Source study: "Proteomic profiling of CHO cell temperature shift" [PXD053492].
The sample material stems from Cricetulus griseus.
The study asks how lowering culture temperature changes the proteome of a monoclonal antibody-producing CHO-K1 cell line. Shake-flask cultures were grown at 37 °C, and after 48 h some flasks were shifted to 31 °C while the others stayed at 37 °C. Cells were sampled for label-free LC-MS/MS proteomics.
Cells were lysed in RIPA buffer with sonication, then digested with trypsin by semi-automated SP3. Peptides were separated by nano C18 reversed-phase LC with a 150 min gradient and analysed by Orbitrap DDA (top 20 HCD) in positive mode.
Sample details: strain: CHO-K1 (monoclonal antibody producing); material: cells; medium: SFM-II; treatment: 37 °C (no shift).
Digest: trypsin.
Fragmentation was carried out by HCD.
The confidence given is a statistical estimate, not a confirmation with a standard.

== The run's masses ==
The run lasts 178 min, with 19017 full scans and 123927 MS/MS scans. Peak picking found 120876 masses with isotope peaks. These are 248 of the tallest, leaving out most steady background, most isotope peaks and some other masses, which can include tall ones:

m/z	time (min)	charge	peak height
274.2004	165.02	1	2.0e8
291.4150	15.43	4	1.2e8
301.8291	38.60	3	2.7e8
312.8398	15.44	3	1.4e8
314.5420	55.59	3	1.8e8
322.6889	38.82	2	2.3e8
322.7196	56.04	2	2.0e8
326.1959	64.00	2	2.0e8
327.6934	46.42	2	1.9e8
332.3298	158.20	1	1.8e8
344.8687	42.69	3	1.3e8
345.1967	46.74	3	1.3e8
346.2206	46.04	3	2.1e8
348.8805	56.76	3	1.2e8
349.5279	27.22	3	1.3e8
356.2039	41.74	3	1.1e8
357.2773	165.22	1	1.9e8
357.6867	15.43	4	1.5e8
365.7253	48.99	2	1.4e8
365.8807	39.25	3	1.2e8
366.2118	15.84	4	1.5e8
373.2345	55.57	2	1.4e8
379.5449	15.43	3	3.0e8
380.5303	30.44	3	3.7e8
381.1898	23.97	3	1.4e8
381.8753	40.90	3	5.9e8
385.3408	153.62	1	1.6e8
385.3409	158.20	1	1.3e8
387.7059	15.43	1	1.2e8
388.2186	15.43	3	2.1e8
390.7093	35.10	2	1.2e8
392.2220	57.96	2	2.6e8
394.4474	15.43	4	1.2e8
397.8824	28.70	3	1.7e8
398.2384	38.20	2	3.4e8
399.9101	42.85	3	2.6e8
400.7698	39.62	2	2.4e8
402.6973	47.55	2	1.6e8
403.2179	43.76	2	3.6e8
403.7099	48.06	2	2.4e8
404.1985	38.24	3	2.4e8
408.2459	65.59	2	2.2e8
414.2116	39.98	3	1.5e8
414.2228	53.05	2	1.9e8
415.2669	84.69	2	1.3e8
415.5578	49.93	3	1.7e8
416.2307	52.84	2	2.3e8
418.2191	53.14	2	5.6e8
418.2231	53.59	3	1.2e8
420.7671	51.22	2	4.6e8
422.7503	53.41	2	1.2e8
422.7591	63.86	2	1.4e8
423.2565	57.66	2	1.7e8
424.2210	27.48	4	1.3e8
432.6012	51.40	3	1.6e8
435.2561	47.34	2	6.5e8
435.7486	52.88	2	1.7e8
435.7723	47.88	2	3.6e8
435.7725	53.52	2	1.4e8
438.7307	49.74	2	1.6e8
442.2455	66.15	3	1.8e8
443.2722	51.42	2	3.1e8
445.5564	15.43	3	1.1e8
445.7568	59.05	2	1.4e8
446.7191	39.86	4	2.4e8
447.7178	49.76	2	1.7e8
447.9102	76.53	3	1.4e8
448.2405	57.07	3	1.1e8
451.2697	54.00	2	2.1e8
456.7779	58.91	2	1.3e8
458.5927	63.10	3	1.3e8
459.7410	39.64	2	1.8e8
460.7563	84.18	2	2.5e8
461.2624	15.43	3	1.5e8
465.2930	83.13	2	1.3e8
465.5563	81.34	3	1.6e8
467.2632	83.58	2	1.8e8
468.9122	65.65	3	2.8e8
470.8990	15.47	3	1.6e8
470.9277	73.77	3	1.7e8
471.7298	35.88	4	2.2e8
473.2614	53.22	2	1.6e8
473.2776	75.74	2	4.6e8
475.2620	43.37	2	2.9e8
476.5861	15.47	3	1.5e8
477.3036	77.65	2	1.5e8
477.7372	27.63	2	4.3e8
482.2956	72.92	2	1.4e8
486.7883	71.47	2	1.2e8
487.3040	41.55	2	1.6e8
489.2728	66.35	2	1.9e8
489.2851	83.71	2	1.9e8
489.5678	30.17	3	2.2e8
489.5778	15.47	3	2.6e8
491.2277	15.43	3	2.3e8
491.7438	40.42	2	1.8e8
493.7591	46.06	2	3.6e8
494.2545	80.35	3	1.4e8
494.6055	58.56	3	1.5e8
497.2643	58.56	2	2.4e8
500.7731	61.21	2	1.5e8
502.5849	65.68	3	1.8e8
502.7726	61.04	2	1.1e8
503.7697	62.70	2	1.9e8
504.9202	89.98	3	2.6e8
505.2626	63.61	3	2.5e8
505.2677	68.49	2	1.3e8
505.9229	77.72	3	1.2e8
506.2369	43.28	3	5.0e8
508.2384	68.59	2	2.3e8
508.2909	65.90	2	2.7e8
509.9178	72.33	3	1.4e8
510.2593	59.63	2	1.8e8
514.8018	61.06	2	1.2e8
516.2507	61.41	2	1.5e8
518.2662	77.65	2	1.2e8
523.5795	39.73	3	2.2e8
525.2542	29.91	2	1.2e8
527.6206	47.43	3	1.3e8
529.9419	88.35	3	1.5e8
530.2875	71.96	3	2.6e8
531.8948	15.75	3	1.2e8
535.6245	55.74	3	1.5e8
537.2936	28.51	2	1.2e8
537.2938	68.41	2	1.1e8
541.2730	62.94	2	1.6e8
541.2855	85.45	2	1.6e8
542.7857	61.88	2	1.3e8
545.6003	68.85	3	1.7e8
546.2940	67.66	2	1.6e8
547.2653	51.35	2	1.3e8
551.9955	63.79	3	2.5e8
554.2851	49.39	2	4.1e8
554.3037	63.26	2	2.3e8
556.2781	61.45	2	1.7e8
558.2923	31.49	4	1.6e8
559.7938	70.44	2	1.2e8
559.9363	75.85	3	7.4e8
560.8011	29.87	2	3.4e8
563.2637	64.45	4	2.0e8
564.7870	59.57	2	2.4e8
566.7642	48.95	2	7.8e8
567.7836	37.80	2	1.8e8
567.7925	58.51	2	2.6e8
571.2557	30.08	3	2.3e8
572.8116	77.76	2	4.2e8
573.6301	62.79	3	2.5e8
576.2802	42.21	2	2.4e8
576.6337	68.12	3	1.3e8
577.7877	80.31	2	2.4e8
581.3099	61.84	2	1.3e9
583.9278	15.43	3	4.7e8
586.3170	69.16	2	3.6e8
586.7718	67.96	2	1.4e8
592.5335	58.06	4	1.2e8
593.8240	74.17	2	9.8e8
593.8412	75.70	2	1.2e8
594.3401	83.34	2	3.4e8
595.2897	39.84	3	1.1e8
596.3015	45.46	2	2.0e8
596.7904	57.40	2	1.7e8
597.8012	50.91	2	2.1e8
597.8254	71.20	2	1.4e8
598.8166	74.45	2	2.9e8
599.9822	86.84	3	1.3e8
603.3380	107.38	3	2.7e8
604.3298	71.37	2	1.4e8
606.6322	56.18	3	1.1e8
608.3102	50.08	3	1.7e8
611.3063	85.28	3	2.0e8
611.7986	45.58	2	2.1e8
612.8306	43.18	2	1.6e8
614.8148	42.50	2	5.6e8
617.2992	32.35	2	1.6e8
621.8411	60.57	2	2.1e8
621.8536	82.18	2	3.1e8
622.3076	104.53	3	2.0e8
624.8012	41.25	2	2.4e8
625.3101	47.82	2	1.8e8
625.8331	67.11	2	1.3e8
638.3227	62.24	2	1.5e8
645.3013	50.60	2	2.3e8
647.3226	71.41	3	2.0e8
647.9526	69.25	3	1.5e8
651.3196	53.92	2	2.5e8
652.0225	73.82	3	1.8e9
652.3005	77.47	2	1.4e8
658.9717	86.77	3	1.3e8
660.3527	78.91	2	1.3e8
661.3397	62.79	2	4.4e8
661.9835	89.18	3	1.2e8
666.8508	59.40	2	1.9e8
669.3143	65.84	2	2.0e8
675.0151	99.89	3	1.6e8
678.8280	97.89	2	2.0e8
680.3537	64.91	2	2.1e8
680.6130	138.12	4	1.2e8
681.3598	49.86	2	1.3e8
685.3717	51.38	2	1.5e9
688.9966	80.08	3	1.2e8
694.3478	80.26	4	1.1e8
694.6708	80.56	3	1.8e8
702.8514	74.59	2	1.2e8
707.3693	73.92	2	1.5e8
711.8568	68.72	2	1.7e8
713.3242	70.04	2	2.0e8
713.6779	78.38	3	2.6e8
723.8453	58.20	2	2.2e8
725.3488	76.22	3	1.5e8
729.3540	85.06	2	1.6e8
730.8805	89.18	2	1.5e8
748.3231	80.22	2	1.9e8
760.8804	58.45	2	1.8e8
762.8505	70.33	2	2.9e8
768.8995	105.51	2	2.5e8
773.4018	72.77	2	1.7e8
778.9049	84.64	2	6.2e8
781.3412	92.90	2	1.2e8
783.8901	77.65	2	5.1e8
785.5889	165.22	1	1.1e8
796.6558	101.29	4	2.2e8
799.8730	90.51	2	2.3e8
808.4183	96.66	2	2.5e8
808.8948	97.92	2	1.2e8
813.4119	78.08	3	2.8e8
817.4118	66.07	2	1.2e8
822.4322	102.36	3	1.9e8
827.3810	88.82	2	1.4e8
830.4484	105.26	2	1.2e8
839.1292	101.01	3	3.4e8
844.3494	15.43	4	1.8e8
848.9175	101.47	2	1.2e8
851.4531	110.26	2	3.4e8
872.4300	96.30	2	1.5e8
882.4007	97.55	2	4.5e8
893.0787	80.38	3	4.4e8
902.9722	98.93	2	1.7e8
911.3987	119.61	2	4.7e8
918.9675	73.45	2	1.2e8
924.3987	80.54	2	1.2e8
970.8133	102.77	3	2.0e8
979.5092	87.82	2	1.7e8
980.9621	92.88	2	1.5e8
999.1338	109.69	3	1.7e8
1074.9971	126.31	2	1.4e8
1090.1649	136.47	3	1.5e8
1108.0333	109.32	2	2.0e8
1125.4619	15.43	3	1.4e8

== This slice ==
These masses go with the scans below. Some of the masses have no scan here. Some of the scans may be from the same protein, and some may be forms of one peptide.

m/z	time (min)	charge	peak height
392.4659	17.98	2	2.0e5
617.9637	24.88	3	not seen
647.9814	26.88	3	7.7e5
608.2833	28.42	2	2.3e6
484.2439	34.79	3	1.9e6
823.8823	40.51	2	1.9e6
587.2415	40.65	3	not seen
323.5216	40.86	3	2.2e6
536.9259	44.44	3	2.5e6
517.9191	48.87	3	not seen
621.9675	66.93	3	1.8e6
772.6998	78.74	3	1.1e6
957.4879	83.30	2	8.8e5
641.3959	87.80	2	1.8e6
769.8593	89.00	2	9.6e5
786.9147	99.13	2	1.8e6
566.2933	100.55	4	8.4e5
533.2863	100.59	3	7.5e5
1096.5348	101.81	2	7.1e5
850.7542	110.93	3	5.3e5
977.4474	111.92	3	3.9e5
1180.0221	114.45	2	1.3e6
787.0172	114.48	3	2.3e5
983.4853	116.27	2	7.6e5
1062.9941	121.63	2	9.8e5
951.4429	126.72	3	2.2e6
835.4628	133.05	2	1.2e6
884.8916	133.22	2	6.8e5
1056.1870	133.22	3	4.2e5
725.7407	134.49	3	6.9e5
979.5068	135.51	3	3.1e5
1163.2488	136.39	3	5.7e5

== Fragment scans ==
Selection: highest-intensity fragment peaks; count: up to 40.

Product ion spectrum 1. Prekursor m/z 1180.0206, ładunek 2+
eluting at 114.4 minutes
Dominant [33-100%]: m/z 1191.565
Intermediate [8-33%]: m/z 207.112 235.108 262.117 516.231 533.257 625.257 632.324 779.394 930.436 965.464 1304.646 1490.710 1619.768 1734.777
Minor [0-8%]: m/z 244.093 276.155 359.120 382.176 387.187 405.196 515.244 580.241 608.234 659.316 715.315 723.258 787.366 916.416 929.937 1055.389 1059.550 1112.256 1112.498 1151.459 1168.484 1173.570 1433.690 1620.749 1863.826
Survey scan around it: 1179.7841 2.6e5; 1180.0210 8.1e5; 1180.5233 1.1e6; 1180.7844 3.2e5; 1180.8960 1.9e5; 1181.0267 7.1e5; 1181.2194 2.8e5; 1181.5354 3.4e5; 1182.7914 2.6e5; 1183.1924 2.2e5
Sequence: YAFNEDEGELPEWFVQEEK
Assignment confidence: high, 99%
Labelled peaks:
ion	m/z
a2	207.112
b2	235.108
NE internal	244.093
FN internal	262.117
y2	276.155
NED internal	359.120
b3	382.176
y3-18	387.187
y3	405.196
y4-18	515.244
y4-17	516.231
y4	533.257
b5-17	608.234
b5	625.257
y5	632.324
PEWFV internal	659.316
b6-17	723.258
y6	779.394
y7	965.464
b9	1055.389
b10-17	1151.459
b10	1168.484
y9-18	1173.570
y9	1191.565
y10	1304.646
y11	1433.690
y12	1490.710
y13	1619.768
y14	1734.777
y15	1863.826

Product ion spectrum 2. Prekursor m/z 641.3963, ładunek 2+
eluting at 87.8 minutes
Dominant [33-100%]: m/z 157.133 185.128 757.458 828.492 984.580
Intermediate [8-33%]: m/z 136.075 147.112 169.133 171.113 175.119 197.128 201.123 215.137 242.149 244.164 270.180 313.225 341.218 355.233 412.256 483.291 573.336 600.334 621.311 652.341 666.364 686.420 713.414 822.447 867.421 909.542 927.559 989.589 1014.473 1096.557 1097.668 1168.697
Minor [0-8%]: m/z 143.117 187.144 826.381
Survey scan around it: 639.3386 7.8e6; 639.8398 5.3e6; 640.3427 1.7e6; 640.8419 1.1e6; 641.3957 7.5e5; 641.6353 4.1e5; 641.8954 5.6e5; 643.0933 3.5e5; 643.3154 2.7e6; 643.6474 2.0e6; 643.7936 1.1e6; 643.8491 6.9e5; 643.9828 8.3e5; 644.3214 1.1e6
Sequence: IALGVAAINQAIK
Assignment confidence: high, 99%
Labelled peaks:
ion	m/z
LG-28 internal	143.117
y1	147.112
a2	157.133
LG internal	171.113
b2	185.128
ALG internal	242.149
LGV internal	270.180
y3-18	313.225
ALGV internal	341.218
b4	355.233
y5	573.336
y6	686.420
y7	757.458
y8	828.492
y9	927.559
y10	984.580
y11	1097.668
y12	1168.697

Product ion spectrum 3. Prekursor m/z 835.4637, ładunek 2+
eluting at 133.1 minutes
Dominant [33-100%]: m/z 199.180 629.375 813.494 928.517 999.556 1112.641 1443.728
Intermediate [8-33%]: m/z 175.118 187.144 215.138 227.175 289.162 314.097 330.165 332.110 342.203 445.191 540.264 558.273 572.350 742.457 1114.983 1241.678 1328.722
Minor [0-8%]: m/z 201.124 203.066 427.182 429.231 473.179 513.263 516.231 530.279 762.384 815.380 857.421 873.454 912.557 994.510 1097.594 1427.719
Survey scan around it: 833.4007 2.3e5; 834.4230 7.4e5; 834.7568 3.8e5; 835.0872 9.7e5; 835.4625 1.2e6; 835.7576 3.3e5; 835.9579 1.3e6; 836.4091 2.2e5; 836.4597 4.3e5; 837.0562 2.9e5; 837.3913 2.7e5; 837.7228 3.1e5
Sequence: LLDSELADALGGLLNR
Assignment confidence: fairly high, 90%
Labelled peaks:
ion	m/z
y1	175.118
a2	199.180
DS internal	203.066
b2	227.175
y2	289.162
DSE-18 internal	314.097
SEL internal	330.165
DSE internal	332.110
b3	342.203
b4	429.231
LDSE internal	445.191
a5	530.279
b5-18	540.264
b5	558.273
y5	572.350
y6	629.375
y7	742.457
y8	813.494
b8	857.421
y9	928.517
y10	999.556
y11	1112.641
y12	1241.678
y13	1328.722
y14	1443.728

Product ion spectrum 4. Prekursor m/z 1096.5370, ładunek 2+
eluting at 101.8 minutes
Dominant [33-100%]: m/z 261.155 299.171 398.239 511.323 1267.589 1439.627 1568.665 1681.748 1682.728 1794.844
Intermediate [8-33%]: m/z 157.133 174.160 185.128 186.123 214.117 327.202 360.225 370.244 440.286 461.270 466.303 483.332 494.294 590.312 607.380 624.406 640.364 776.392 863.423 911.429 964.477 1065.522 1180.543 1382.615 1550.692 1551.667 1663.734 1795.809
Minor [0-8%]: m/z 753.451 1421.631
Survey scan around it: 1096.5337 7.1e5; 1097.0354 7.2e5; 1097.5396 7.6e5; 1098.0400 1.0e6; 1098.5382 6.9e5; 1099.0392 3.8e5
Sequence: AINVLLEGDSDTTSWETVGGK
Assignment confidence: high, 99%
Labelled peaks:
ion	m/z
a2	157.133
b2	185.128
y2-18	186.123
NV internal	214.117
y3	261.155
b3	299.171
INV internal	327.202
y4	360.225
a4	370.244
b4	398.239
INVL internal	440.286
y5	461.270
a5	483.332
b5-17	494.294
b5	511.323
y6	590.312
b6-17	607.380
b6	624.406
b7	753.451
y7	776.392
y8	863.423
y9	964.477
y10	1065.522
y11	1180.543
y12	1267.589
y13	1382.615
y14-18	1421.631
y14	1439.627
y15	1568.665
y16-18	1663.734
y16	1681.748
y17	1794.844

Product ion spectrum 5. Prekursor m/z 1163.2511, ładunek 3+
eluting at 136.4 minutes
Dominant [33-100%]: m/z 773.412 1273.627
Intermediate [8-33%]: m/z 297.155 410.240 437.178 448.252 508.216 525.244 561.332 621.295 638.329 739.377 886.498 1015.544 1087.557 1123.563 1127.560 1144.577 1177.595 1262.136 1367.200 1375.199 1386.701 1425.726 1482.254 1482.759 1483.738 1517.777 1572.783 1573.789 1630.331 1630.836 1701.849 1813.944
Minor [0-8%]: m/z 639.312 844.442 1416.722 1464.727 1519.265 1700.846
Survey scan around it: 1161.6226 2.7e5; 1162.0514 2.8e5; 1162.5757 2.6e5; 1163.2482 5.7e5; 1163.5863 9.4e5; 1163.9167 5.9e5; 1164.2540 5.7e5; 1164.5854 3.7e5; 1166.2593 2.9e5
Sequence: NNPQAITPEPFHQTVLQWLEEELPDLSVSR
Assignment confidence: high, 99%
Labelled peaks:
ion	m/z
PQA internal	297.155
PQAI internal	410.240
b4-17	437.178
y4	448.252
b5-17	508.216
b5	525.244
y5	561.332
b6-17	621.295
b6	638.329
b7	739.377
y7	773.412
y8	886.498
y9	1015.544
y10-17	1127.560
y10	1144.577
y21^2+	1262.136
y11	1273.627
y23^2+	1375.199
y12	1386.701
y24-18^2+	1416.722
y24^2+	1425.726
y25^2+	1482.254
y25^2+ M+1	1482.759
y26^2+	1517.777
y13	1572.783
y13 M+1	1573.789
y28^2+	1630.331
y28^2+ M+1	1630.836
y14	1700.846
y14 M+1	1701.849
y15	1813.944

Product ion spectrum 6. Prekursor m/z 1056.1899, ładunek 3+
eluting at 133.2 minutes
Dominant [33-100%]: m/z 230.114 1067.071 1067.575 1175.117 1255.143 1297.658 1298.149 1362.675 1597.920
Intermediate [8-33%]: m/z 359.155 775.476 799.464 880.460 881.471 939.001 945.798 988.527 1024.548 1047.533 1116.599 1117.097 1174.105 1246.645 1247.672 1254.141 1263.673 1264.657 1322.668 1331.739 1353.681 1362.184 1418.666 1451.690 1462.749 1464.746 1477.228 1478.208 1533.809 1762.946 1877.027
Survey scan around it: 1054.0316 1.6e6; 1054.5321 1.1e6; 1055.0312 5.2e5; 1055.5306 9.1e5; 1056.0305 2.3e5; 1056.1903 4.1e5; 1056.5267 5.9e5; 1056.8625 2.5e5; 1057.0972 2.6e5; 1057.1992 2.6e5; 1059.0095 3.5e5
Sequence: TLTQESC[+57.0215]DVSAVLTQAMEALQDRPVLYK
Assignment confidence: fairly high, 90%
Labelled peaks:
ion	m/z
TQE internal	359.155
y6	775.476
y19^2+	1067.071
y19^2+ M+1	1067.575
y20^2+	1116.599
y20^2+ M+1	1117.097
y21^2+	1174.105
y22^2+	1254.141
y23^2+	1297.658
y23^2+ M+1	1298.149
y11	1331.739
y24-17^2+	1353.681
y24^2+	1362.184
y12	1462.749
y13	1533.809
y15	1762.946

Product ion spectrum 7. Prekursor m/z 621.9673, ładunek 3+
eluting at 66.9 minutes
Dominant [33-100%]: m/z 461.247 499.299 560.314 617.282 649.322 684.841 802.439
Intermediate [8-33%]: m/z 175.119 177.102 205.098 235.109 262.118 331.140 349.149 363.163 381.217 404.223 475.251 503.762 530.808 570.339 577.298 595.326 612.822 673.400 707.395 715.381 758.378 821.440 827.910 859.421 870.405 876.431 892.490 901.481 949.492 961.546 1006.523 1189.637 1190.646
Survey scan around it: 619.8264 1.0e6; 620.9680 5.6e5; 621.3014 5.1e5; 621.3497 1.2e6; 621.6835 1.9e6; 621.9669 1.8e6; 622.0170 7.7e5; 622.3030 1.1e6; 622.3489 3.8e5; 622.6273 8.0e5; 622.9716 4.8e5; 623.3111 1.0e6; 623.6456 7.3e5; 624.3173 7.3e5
Sequence: no reliable match

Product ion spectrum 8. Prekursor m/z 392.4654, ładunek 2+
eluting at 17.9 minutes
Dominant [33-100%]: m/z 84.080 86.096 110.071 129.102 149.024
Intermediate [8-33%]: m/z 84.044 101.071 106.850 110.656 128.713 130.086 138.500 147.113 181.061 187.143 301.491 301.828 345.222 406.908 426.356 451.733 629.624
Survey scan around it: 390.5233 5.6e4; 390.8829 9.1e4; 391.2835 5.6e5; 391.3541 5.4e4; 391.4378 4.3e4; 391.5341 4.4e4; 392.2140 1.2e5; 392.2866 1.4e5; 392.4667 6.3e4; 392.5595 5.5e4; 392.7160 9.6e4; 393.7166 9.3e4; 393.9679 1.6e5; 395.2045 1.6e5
Sequence: none found

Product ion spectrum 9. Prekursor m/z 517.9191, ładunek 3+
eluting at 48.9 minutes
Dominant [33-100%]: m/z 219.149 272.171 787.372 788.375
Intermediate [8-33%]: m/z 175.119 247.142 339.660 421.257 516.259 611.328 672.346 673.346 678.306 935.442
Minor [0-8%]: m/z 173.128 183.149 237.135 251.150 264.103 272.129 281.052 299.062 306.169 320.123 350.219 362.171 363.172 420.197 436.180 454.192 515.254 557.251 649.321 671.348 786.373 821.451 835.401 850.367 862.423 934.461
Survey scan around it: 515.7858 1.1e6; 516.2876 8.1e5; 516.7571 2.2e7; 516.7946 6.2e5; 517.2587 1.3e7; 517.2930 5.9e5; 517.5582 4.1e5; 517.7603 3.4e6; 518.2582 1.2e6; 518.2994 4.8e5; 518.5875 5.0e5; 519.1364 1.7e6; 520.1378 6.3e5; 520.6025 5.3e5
Sequence: VHLAPPSGDPTTECK
Assignment confidence: medium, 80%
Labelled peaks:
ion	m/z
b2	237.135
y6^2+	339.660
b3	350.219
b4	421.257
y11-18^2+	557.251
y6	678.306
y8	850.367

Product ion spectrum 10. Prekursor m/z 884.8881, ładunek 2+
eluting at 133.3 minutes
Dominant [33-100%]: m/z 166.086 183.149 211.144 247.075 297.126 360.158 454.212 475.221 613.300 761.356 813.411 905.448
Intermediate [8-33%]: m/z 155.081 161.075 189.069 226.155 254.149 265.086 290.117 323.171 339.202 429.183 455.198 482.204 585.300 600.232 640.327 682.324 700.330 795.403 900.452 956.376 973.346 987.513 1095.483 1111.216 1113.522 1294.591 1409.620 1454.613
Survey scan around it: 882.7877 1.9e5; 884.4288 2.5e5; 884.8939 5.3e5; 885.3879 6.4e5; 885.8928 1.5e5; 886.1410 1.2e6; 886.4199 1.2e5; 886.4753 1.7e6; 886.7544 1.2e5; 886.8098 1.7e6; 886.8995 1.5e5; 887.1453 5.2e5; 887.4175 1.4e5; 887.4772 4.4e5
Sequence: MDLPGVSIADEGETGMF
Assignment confidence: high, 99%
Labelled peaks:
ion	m/z
y1	166.086
b2	247.075
PGV internal	254.149
TGM internal	290.117
y2	297.126
b3	360.158
y4	455.198
b6	613.300
b7-18	682.324
b7	700.330
b8-18	795.403
b8	813.411
y9	956.376
y14	1409.620

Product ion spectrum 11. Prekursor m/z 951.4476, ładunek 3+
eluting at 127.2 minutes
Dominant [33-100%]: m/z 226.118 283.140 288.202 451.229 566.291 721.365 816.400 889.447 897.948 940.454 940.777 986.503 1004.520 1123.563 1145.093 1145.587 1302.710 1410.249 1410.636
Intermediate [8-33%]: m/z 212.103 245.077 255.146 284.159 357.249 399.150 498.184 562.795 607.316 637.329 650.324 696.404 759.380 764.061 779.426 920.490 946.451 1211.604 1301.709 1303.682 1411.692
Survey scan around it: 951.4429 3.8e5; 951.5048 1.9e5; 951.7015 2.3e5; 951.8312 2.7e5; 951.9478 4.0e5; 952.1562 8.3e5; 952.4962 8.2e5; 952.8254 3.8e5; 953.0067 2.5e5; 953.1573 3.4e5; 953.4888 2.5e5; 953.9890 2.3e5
Sequence: no reliable match

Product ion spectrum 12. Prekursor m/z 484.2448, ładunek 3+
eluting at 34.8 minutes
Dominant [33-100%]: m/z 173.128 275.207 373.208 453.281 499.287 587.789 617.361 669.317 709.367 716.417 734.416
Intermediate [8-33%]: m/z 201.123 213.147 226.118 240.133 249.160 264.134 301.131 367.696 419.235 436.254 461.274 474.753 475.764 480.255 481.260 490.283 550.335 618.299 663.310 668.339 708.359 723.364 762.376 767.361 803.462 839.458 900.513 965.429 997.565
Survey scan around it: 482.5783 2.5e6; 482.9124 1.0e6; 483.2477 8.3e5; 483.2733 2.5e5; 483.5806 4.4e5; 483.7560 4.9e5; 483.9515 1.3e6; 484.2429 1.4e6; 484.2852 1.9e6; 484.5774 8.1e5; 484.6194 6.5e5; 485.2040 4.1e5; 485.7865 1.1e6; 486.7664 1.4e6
Sequence: LYDRDVASSAPEK
Assignment confidence: high, 99%
Labelled peaks:
ion	m/z
a2	249.160
y3	373.208
y11^2+	587.789
b5	663.310
y12^2+	669.317
b6	762.376
Likely co-fragmented peptide: KNPLPPSVGVADKK/3 at m/z 483.95, with y2 275.207, b4 453.281, y4 461.274, b5 550.335, y6 617.361, b7 734.416, y8 803.462, y9 900.513, y10 997.565

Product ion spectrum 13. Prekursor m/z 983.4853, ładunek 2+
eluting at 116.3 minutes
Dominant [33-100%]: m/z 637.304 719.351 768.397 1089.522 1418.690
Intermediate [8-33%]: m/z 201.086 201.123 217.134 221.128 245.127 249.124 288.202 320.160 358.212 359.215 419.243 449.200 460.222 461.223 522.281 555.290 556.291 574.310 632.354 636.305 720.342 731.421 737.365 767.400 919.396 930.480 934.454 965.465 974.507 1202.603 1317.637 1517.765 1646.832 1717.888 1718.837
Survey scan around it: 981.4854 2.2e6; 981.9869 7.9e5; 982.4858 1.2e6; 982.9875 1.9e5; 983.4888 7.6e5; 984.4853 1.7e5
Sequence: TFAEVTDLDNEVNVMLR
Assignment confidence: high, 99%
Labelled peaks:
ion	m/z
AE internal	201.086
VT internal	201.123
a2	221.128
b2	249.124
y2	288.202
b3	320.160
y3	419.243
b4	449.200
y5	632.354
y6	731.421
y8	974.507
y9	1089.522
y10	1202.603
y11	1317.637
y12	1418.690
y13	1517.765
y14	1646.832

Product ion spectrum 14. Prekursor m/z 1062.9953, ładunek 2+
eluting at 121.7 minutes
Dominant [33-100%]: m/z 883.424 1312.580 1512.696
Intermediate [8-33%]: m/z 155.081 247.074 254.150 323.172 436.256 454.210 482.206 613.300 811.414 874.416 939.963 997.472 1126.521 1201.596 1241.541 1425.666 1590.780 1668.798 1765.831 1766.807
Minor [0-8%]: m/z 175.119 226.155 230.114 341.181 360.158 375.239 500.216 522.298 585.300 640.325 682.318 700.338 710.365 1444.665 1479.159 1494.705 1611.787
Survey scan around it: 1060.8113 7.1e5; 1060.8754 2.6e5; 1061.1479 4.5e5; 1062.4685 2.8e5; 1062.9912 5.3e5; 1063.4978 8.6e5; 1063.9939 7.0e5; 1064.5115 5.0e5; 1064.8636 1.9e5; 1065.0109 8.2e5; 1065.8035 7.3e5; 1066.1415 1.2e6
Against scan 10, this peptide measures about 356.21 Da heavier. The peaks in common include scan 10's b2, b3, b6 and b7. Shifted by that mass: that scan's y1 to 522.298 (y4 here), y4 to 811.414 (y7 here), y9 to 1312.580 (y12 here), y14 to 1765.831 (y17 here).
Sequence: MDLPGVSIADEGETGMFSLR
Assignment confidence: high, 99%
Labelled peaks:
ion	m/z
PG internal	155.081
y1	175.119
b2	247.074
PGV internal	254.150
PGVS internal	341.181
b3	360.158
y3	375.239
y4	522.298
b6	613.300
b7-18	682.318
b7	700.338
y6	710.365
y7	811.414
y17-18^2+	874.416
y17^2+	883.424
y18^2+	939.963
y9	997.472
y10	1126.521
y11	1241.541
y12	1312.580
y13	1425.666
y14-18	1494.705
y14	1512.696
y15	1611.787
y16	1668.798
y17	1765.831

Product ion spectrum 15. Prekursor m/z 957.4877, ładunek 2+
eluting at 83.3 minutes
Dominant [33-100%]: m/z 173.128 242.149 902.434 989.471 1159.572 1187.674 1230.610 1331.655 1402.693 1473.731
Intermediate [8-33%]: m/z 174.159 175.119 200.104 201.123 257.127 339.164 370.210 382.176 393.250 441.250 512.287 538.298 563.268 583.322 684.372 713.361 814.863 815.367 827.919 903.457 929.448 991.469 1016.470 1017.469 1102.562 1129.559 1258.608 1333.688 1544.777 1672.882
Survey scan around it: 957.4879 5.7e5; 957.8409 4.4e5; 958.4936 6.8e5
Sequence: IQQAAATAGLSPIELC[+57.0215]DR
Assignment confidence: high, 99%
Labelled peaks:
ion	m/z
LS-28 internal	173.128
y1	175.119
QA internal	200.104
LS internal	201.123
b2	242.149
QQ internal	257.127
b3	370.210
b4	441.250
b5	512.287
y4	563.268
b6	583.322
b7	684.372
y16-18^2+	827.919
y7	902.434
y8	989.471
y9	1102.562
y10	1159.572
y11	1230.610
y12	1331.655
b14-18	1333.688
y13	1402.693
y14	1473.731
y15	1544.777

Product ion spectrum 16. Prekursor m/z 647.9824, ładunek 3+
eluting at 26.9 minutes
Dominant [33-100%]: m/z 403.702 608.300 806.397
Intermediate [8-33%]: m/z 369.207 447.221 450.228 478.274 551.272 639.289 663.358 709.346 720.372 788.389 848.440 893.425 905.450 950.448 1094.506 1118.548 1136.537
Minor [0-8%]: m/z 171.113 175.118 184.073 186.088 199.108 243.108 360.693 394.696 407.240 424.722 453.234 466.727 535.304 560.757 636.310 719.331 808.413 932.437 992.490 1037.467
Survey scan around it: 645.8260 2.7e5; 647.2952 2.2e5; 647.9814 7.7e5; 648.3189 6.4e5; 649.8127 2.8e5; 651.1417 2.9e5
Sequence: GLVHAGQGQGSGSPTGTSSTR
Assignment confidence: high, 99%
Labelled peaks:
ion	m/z
b2	171.113
y1	175.118
GQ internal	186.088
PT internal	199.108
GQG internal	243.108
b8^2+	360.693
y8-18^2+	394.696
y8^2+	403.702
b4	407.240
b9^2+	424.722
y9^2+	447.221
y4	450.228
b10^2+	453.234
y10-18^2+	466.727
b5	478.274
b6	535.304
y5	551.272
y6	608.300
b7	663.358
y7	709.346
b8	720.372
y8-18	788.389
y8	806.397
b9	848.440
y9	893.425
b10	905.450
y10-18	932.437
y10	950.448
b11	992.490
y11	1037.467
y12	1094.506
b13-18	1118.548
b13	1136.537

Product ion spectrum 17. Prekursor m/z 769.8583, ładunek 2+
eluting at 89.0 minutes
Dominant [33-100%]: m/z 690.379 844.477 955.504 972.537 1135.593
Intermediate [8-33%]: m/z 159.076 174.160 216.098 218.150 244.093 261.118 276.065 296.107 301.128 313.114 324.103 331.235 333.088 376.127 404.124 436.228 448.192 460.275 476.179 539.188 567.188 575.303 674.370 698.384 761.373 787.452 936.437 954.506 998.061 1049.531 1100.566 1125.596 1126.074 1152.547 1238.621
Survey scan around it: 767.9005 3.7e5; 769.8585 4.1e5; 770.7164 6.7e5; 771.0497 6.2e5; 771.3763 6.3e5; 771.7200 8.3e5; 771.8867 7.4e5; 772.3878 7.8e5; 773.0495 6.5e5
Sequence: AGDC[+57.0215]YQGLVDELAK
Assignment confidence: high, 99%
Labelled peaks:
ion	m/z
a3	216.098
y2	218.150
b3	244.093
DC[+57.0215] internal	276.065
C[+57.0215]Y-28 internal	296.107
C[+57.0215]Y internal	324.103
y3	331.235
GDC[+57.0215] internal	333.088
a4	376.127
b4	404.124
y4	460.275
a5	539.188
b5	567.188
y5	575.303
y6	674.370
y7	787.452
y8	844.477
y9-17	955.504
y9	972.537
y10	1135.593

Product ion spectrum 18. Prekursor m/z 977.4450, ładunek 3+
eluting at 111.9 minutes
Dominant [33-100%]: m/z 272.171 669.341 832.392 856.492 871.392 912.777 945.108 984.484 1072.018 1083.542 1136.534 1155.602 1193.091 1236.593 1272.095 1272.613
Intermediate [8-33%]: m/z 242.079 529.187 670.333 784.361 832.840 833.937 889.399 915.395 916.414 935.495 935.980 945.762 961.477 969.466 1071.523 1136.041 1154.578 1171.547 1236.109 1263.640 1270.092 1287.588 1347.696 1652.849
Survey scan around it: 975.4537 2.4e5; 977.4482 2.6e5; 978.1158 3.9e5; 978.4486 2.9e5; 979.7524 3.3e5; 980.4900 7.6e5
Sequence: DGSEASLEWSSDRQDIAVISDSYFPR
Assignment confidence: fairly high, 90%
Labelled peaks:
ion	m/z
b3-18	242.079
y2	272.171
b6-18	529.187
y5	669.341
y6	784.361
y14^2+	833.937
y7	871.392
b17-18^2+	915.395
y17-18^2+	969.466
y8	984.484
y18^2+	1071.523
y9	1083.542
y19^2+	1136.041
y10	1154.578
y21^2+	1236.109

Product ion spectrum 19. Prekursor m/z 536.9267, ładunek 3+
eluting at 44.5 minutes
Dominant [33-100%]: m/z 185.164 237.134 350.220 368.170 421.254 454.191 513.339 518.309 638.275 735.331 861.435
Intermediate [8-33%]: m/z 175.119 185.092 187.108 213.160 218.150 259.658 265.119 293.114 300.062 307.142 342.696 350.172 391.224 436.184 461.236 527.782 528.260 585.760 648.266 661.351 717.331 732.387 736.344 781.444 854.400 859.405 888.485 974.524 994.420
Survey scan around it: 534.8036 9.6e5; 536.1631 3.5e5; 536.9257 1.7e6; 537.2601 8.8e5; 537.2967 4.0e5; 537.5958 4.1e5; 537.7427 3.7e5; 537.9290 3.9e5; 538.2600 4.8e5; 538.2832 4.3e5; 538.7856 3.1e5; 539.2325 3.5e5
Sequence: VHLAPPSGDPTTEC[+57.0215]K
Assignment confidence: high, 99%
Labelled peaks:
ion	m/z
PS internal	185.092
b2	237.134
b5^2+	259.658
y2	307.142
b7-18^2+	342.696
b3	350.220
y6^2+	368.170
b4	421.254
y3	436.184
y8^2+	454.191
b5	518.309
y11-18^2+	585.760
y5	638.275
y6-18	717.331
y6	735.331
y9	994.420

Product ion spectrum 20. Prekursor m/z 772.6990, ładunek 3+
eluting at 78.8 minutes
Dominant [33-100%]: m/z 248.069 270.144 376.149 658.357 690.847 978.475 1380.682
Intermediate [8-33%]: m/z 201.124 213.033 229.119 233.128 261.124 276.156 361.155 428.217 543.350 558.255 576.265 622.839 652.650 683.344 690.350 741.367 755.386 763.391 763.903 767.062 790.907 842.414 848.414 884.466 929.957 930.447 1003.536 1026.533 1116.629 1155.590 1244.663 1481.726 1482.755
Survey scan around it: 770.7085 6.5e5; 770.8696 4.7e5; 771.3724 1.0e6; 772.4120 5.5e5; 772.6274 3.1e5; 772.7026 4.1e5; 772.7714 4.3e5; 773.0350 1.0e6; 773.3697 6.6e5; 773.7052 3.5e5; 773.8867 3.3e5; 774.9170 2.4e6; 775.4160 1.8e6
Sequence: SC[+57.0215]LPYDVTPEQALSHSEVQR
Assignment confidence: high, 99%
Labelled peaks:
ion	m/z
VT internal	201.124
EV internal	229.119
PY-28 internal	233.128
b2	248.069
PY internal	261.124
b3	361.155
PYD internal	376.149
PYDVT internal	576.265
y17^3+	652.650
y18^3+	690.350
y12^2+	690.847
y13^2+	741.367
y6	755.386
y14^2+	790.907
y7	842.414
y15^2+	848.414
y16^2+	929.957
y17^2+	978.475
y9	1026.533
y12	1380.682
y13	1481.726

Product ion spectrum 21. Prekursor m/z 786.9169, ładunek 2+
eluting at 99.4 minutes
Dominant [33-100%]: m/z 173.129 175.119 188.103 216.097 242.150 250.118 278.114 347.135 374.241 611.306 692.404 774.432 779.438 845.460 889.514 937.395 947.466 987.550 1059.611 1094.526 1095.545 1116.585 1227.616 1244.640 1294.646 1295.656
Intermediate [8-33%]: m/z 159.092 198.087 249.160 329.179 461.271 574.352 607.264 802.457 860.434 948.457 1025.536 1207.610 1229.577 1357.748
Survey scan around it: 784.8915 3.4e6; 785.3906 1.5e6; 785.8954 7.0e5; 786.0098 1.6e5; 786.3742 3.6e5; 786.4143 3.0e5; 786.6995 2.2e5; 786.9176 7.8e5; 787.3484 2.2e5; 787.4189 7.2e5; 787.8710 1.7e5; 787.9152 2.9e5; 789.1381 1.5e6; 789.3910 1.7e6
Sequence: NTLQEANDILSNLK
Assignment confidence: high, 99%
Labelled peaks:
ion	m/z
a2	188.103
b2-18	198.087
b2	216.097
b3	329.179
y3	374.241
y4	461.271
y5	574.352
y7	802.457
y9	987.550
b10-17	1095.545
y10	1116.585
y11-17	1227.616
y11	1244.640
y12	1357.748

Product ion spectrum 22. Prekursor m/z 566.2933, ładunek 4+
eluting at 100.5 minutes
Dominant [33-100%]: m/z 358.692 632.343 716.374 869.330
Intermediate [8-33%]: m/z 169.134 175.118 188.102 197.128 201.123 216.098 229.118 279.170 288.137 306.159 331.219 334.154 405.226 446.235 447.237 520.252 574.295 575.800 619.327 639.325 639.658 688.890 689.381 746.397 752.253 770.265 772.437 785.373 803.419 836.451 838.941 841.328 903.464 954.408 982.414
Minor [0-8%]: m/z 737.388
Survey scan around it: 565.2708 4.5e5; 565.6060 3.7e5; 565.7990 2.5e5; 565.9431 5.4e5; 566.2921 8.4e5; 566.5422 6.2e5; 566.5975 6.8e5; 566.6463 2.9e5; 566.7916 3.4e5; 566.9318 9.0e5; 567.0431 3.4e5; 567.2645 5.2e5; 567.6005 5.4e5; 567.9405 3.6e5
Sequence: NTLQEANDILSNLKDFDRR
Assignment confidence: high, 99%
Labelled peaks:
ion	m/z
y1	175.118
a2	188.102
b2	216.098
y2	331.219
y9^2+	575.800
y10^2+	632.343
y11^2+	688.890
y12-18^2+	737.388
y12^2+	746.397
y13^2+	803.419
y14^2+	838.941
y15^2+	903.464

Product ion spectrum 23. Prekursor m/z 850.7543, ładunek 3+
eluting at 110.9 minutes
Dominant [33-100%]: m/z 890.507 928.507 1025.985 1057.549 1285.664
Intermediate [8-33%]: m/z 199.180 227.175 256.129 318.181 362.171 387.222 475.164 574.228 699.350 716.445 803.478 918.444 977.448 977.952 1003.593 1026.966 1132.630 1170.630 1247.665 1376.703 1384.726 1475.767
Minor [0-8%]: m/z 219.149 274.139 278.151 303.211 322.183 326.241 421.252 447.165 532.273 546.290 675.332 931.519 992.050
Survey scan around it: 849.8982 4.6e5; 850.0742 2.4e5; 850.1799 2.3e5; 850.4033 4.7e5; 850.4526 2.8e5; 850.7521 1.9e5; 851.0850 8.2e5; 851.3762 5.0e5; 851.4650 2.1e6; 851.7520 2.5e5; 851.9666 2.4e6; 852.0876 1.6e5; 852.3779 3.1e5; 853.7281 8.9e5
Sequence: SSVIIPPPDYLEC[+57.0215]LTMGATSDKR
Assignment confidence: low, 60%
Labelled peaks:
ion	m/z
b3-18	256.129
b3	274.139
y2	303.211
b4	387.222
y17^2+	977.448
y17^2+ M+1	977.952
y18^2+	1025.985
Likely co-fragmented peptide: ILVEDELSSPVVVFR/2 at m/z 851.47, with b2 227.175, y2 322.183, b3 326.241, y3 421.252, b6 699.350, y6 716.445, y7 803.478, y8 890.507, y9 1003.593, y10 1132.630, y12 1376.703, y13 1475.767

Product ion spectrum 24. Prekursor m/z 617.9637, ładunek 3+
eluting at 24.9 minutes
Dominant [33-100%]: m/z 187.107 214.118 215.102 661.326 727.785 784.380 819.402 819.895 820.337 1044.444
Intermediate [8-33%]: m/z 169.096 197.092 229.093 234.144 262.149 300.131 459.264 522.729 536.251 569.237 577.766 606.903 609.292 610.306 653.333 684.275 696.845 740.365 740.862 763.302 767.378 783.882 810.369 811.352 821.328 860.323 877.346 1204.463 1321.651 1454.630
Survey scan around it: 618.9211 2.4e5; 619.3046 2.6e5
Sequence: DVASSAPEKAENPAGHGSK
Assignment confidence: fairly high, 90%
Labelled peaks:
ion	m/z
a2	187.107
b2-18	197.092
b2	215.102
y2	234.144
y7	653.333
y13^2+	661.326
y14^2+	696.845
y15^2+	740.365
y15^2+ M+1	740.862
y8	767.378
y16^2+	783.882
y16^2+ M+1	784.380
y17^2+	819.402
y13	1321.651

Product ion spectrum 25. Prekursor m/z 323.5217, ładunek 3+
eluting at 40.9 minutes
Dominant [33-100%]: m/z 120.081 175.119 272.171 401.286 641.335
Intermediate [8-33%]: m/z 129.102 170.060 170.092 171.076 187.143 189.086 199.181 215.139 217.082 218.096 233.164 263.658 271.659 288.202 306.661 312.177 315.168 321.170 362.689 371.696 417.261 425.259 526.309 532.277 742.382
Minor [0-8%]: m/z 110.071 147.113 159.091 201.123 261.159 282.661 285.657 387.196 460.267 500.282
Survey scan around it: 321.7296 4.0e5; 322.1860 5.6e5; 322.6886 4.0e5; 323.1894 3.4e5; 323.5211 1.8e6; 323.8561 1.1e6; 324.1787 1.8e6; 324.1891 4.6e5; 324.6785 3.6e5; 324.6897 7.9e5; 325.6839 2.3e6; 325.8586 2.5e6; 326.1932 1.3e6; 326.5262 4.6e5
Sequence: ILTDTLHR
Assignment confidence: high, 99%
Labelled peaks:
ion	m/z
imm H	110.071
y1	175.119
a2	199.181
y4^2+	263.658
y2	312.177
y5^2+	321.170
y6-18^2+	362.689
y6^2+	371.696
y3	425.259
y4	526.309
y5	641.335
y6	742.382

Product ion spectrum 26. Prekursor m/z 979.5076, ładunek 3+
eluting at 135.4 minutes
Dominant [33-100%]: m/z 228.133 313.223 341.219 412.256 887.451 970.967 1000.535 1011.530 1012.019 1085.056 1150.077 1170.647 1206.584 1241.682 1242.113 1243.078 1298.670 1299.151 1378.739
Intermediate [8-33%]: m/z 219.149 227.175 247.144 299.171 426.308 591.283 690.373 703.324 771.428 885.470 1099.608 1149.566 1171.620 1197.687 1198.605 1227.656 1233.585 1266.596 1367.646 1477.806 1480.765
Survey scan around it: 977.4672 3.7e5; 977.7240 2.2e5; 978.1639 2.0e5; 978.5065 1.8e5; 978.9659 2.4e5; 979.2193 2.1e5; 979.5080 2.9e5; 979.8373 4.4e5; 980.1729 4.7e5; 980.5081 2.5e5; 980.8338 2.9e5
Sequence: IGGILANEFSADEAAVHAAVLAINDAVER
Assignment confidence: high, 99%
Labelled peaks:
ion	m/z
IL internal	227.175
b3	228.133
LAN internal	299.171
a4	313.223
b4	341.219
ILAN internal	412.256
y6	703.324
y8	887.451
y9	1000.535
y20^2+	1011.530
y21^2+	1085.056
y10	1099.608
y22^2+	1149.566
y22^2+ M+1	1150.077
y11	1170.647
y23^2+	1206.584
y24-17^2+	1233.585
y12	1241.682
y24^2+	1242.113
y25^2+	1298.670
y13	1378.739
y14	1477.806

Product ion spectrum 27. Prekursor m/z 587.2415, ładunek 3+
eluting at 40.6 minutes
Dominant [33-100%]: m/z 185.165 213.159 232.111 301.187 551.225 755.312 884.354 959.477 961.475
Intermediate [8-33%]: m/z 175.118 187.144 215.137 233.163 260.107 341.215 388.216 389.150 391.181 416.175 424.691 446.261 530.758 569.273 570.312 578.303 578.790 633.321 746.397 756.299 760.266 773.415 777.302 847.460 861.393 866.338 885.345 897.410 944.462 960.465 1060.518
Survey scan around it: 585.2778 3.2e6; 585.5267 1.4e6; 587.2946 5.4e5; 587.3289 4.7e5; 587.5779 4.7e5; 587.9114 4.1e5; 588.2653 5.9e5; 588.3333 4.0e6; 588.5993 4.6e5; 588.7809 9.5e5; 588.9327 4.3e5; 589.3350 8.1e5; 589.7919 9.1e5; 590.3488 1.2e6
Sequence: C[+57.0215]VC[+57.0215]KDNVEGFSC[+57.0215]ER
Assignment confidence: fairly high, 90%
Labelled peaks:
ion	m/z
y1	175.118
a2	232.111
b2	260.107
b6^2+	389.150
y4	551.225
y6	755.312
b6-17	760.266
b6	777.302
y7-18	866.338
y7	884.354

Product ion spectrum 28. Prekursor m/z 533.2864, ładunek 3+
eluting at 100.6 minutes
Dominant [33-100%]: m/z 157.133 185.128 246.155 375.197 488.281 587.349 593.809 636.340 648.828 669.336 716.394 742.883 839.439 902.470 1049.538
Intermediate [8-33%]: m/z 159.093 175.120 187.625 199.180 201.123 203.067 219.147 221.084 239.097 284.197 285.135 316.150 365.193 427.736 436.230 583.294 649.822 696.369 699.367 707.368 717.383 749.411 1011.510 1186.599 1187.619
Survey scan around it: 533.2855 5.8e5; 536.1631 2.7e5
Sequence: LAVQHFWEVLEAR
Assignment confidence: high, 99%
Labelled peaks:
ion	m/z
a2	157.133
imm W	159.093
y1	175.120
b2	185.128
y2	246.155
b3	284.197
HF internal	285.135
VQH internal	365.193
y3	375.197
AVQH internal	436.230
y4	488.281
y5	587.349
y9^2+	593.809
y10-18^2+	648.828
y6-17	699.367
y11^2+	707.368
y6	716.394
y12^2+	742.883
y7	902.470
b8	1011.510
y8	1049.538
y9	1186.599

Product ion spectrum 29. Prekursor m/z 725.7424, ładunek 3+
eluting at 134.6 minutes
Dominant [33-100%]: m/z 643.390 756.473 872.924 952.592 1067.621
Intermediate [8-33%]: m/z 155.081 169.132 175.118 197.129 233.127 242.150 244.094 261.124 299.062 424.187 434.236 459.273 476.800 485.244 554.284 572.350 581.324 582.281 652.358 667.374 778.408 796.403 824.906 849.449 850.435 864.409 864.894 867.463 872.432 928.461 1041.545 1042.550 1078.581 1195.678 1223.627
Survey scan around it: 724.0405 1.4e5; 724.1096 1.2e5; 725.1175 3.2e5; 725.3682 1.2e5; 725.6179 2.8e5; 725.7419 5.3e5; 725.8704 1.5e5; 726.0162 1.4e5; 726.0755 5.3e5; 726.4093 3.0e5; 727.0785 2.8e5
Sequence: QSPGALLEALQDPVLALQGVR
Assignment confidence: high, 99%
Labelled peaks:
ion	m/z
PG internal	155.081
PV-28 internal	169.132
y1	175.118
PV internal	197.129
LQ internal	242.150
QD internal	244.094
b5-17	424.187
y9^2+	476.800
y5	572.350
y6	643.390
b7	667.374
y7	756.473
b8-18	778.408
b9-18	849.449
b9-17	850.435
b9	867.463
y9	952.592
y10	1067.621
y11	1195.678
b12	1223.627

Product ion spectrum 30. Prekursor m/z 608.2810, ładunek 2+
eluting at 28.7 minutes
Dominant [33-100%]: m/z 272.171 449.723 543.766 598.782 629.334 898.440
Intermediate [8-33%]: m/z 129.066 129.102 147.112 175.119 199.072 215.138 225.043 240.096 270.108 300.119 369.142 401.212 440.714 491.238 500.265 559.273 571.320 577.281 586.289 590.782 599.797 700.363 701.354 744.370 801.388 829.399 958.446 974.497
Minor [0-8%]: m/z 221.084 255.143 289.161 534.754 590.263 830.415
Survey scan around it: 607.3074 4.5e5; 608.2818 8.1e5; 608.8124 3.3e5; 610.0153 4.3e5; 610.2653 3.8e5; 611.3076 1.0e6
Sequence: ESTPGDGPSVNR
Assignment confidence: high, 99%
Labelled peaks:
ion	m/z
y1	175.119
b2-18	199.072
PGD internal	270.108
y2	289.161
b3-18	300.119
y9-18^2+	440.714
y9^2+	449.723
y10-18^2+	491.238
y11-18^2+	534.754
y11^2+	543.766
y6	629.334
y7	744.370
y8	801.388
y9	898.440
Likely co-fragmented peptide: QQEEEAVEPR/2 at m/z 607.78, with y2 272.171, y3 401.212, y5 571.320, y6 700.363, y8 958.446

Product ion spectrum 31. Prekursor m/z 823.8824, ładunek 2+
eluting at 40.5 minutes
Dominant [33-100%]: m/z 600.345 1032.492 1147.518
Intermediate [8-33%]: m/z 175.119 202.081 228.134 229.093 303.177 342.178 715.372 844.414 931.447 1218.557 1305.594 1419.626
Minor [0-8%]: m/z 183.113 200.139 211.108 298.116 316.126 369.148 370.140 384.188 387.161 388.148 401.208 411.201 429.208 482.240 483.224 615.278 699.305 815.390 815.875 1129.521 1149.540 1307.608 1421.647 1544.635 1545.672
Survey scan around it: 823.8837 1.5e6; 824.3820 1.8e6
Sequence: INNSADTSEDPSLQR
Assignment confidence: high, 99%
Labelled peaks:
ion	m/z
y1	175.119
a2	200.139
NS internal	202.081
b2-17	211.108
b2	228.134
NN internal	229.093
NNS-18 internal	298.116
y2	303.177
NNS internal	316.126
b3	342.178
NNSA internal	387.161
NSAD internal	388.148
b4-18	411.201
b4	429.208
b5-18	482.240
y5	600.345
b6	615.278
y6	715.372
y7	844.414
y8	931.447
y9	1032.492
y10	1147.518
y11	1218.557
y12	1305.594
y13	1419.626

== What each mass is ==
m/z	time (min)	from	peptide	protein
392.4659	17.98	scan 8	not assigned	-
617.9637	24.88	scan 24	DVASSAPEKAENPAGHGSK	Polymerase delta-interacting protein 2 (G3GTP7)
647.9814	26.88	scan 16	GLVHAGQGQGSGSPTGTSSTR	Ccdc51
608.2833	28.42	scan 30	ESTPGDGPSVNR	Ubap2
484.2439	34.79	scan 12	LYDRDVASSAPEK	Polymerase delta-interacting protein 2 (G3GTP7)
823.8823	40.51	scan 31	INNSADTSEDPSLQR	BAR/IMD domain-containing adapter protein 2-like 1 (A0A061I0V1)
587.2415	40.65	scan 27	C[+57.0215]VC[+57.0215]KDNVEGFSC[+57.0215]ER	Lamc1
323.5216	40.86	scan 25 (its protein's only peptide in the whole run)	ILTDTLHR	HAUS augmin-like complex subunit 7 (A0A061HU63) (rests on one peptide)
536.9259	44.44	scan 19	VHLAPPSGDPTTEC[+57.0215]K	Phpt1
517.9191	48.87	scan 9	VHLAPPSGDPTTECK (uncertain)	Phpt1, if the peptide is right
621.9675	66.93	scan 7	not assigned	-
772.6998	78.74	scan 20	SC[+57.0215]LPYDVTPEQALSHSEVQR	Iqgap3
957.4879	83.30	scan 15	IQQAAATAGLSPIELC[+57.0215]DR	Mars2
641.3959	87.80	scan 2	IALGVAAINQAIK	Iqgap3
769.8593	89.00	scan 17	AGDC[+57.0215]YQGLVDELAK	Iqgap3
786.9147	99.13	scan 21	NTLQEANDILSNLK	Lamc1
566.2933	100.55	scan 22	NTLQEANDILSNLKDFDRR	Lamc1
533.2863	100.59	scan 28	LAVQHFWEVLEAR	Mars2
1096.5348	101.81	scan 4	AINVLLEGDSDTTSWETVGGK	Ubap2
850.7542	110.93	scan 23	SSVIIPPPDYLEC[+57.0215]LTMGATSDKR (uncertain)	BAR/IMD domain-containing adapter protein 2-like 1 (A0A061I0V1), if the peptide is right
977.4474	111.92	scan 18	DGSEASLEWSSDRQDIAVISDSYFPR	Lamc1
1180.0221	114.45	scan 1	YAFNEDEGELPEWFVQEEK	Ftsj3
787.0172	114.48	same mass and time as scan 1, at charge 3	YAFNEDEGELPEWFVQEEK	Ftsj3
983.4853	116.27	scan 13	TFAEVTDLDNEVNVMLR	Lamc1
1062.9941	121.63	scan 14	MDLPGVSIADEGETGMFSLR	Ftsj3
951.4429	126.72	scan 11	not assigned	-
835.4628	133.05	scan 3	LLDSELADALGGLLNR	Mars2
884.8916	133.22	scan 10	MDLPGVSIADEGETGMF	Ftsj3
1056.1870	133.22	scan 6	TLTQESC[+57.0215]DVSAVLTQAMEALQDRPVLYK	Cog6
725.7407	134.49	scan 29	QSPGALLEALQDPVLALQGVR	Iqgap3
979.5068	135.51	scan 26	IGGILANEFSADEAAVHAAVLAINDAVER	Iqgap3
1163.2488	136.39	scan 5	NNPQAITPEPFHQTVLQWLEEELPDLSVSR	Mars2

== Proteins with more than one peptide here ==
- Scans 1, 10 and 14: 3 peptides of pre-rRNA processing protein FTSJ3 (Ftsj3, G3HCU9). These scans cover residues 399-418 and 675-693 of its 830 residues.
- Scans 2, 17, 20, 26 and 29: 5 peptides of Ras GTPase-activating-like protein IQGAP3 isoform X1 (Iqgap3, A0A9J7J4X4). These scans cover residues 192-220, 307-327, 610-622, 1096-1115 and 1457-1470 of its 1634 residues.
- Scans 3, 5, 15 and 28: 4 peptides of Methionine--tRNA ligase, mitochondrial (Mars2, G3HL10). These scans cover residues 92-109, 138-150, 221-250 and 387-402 of its 586 residues.
- Scans 4 and 30: 2 peptides of Ubiquitin-associated protein 2 (Ubap2, A0A8C2MDT5). These scans cover residues 85-105 and 467-478 of its 1125 residues.
- Scans 12 and 24: 2 peptides of Polymerase delta-interacting protein 2 (I79_001034, G3GTP7). These scans cover residues 610-632 of its 876 residues.
- Scans 13, 18, 21, 22 and 27: 5 peptides of Laminin subunit gamma-1 (Lamc1, A0A8C2LYC0). These scans cover residues 461-474, 530-555, 1356-1374 and 1448-1464 of its 1607 residues.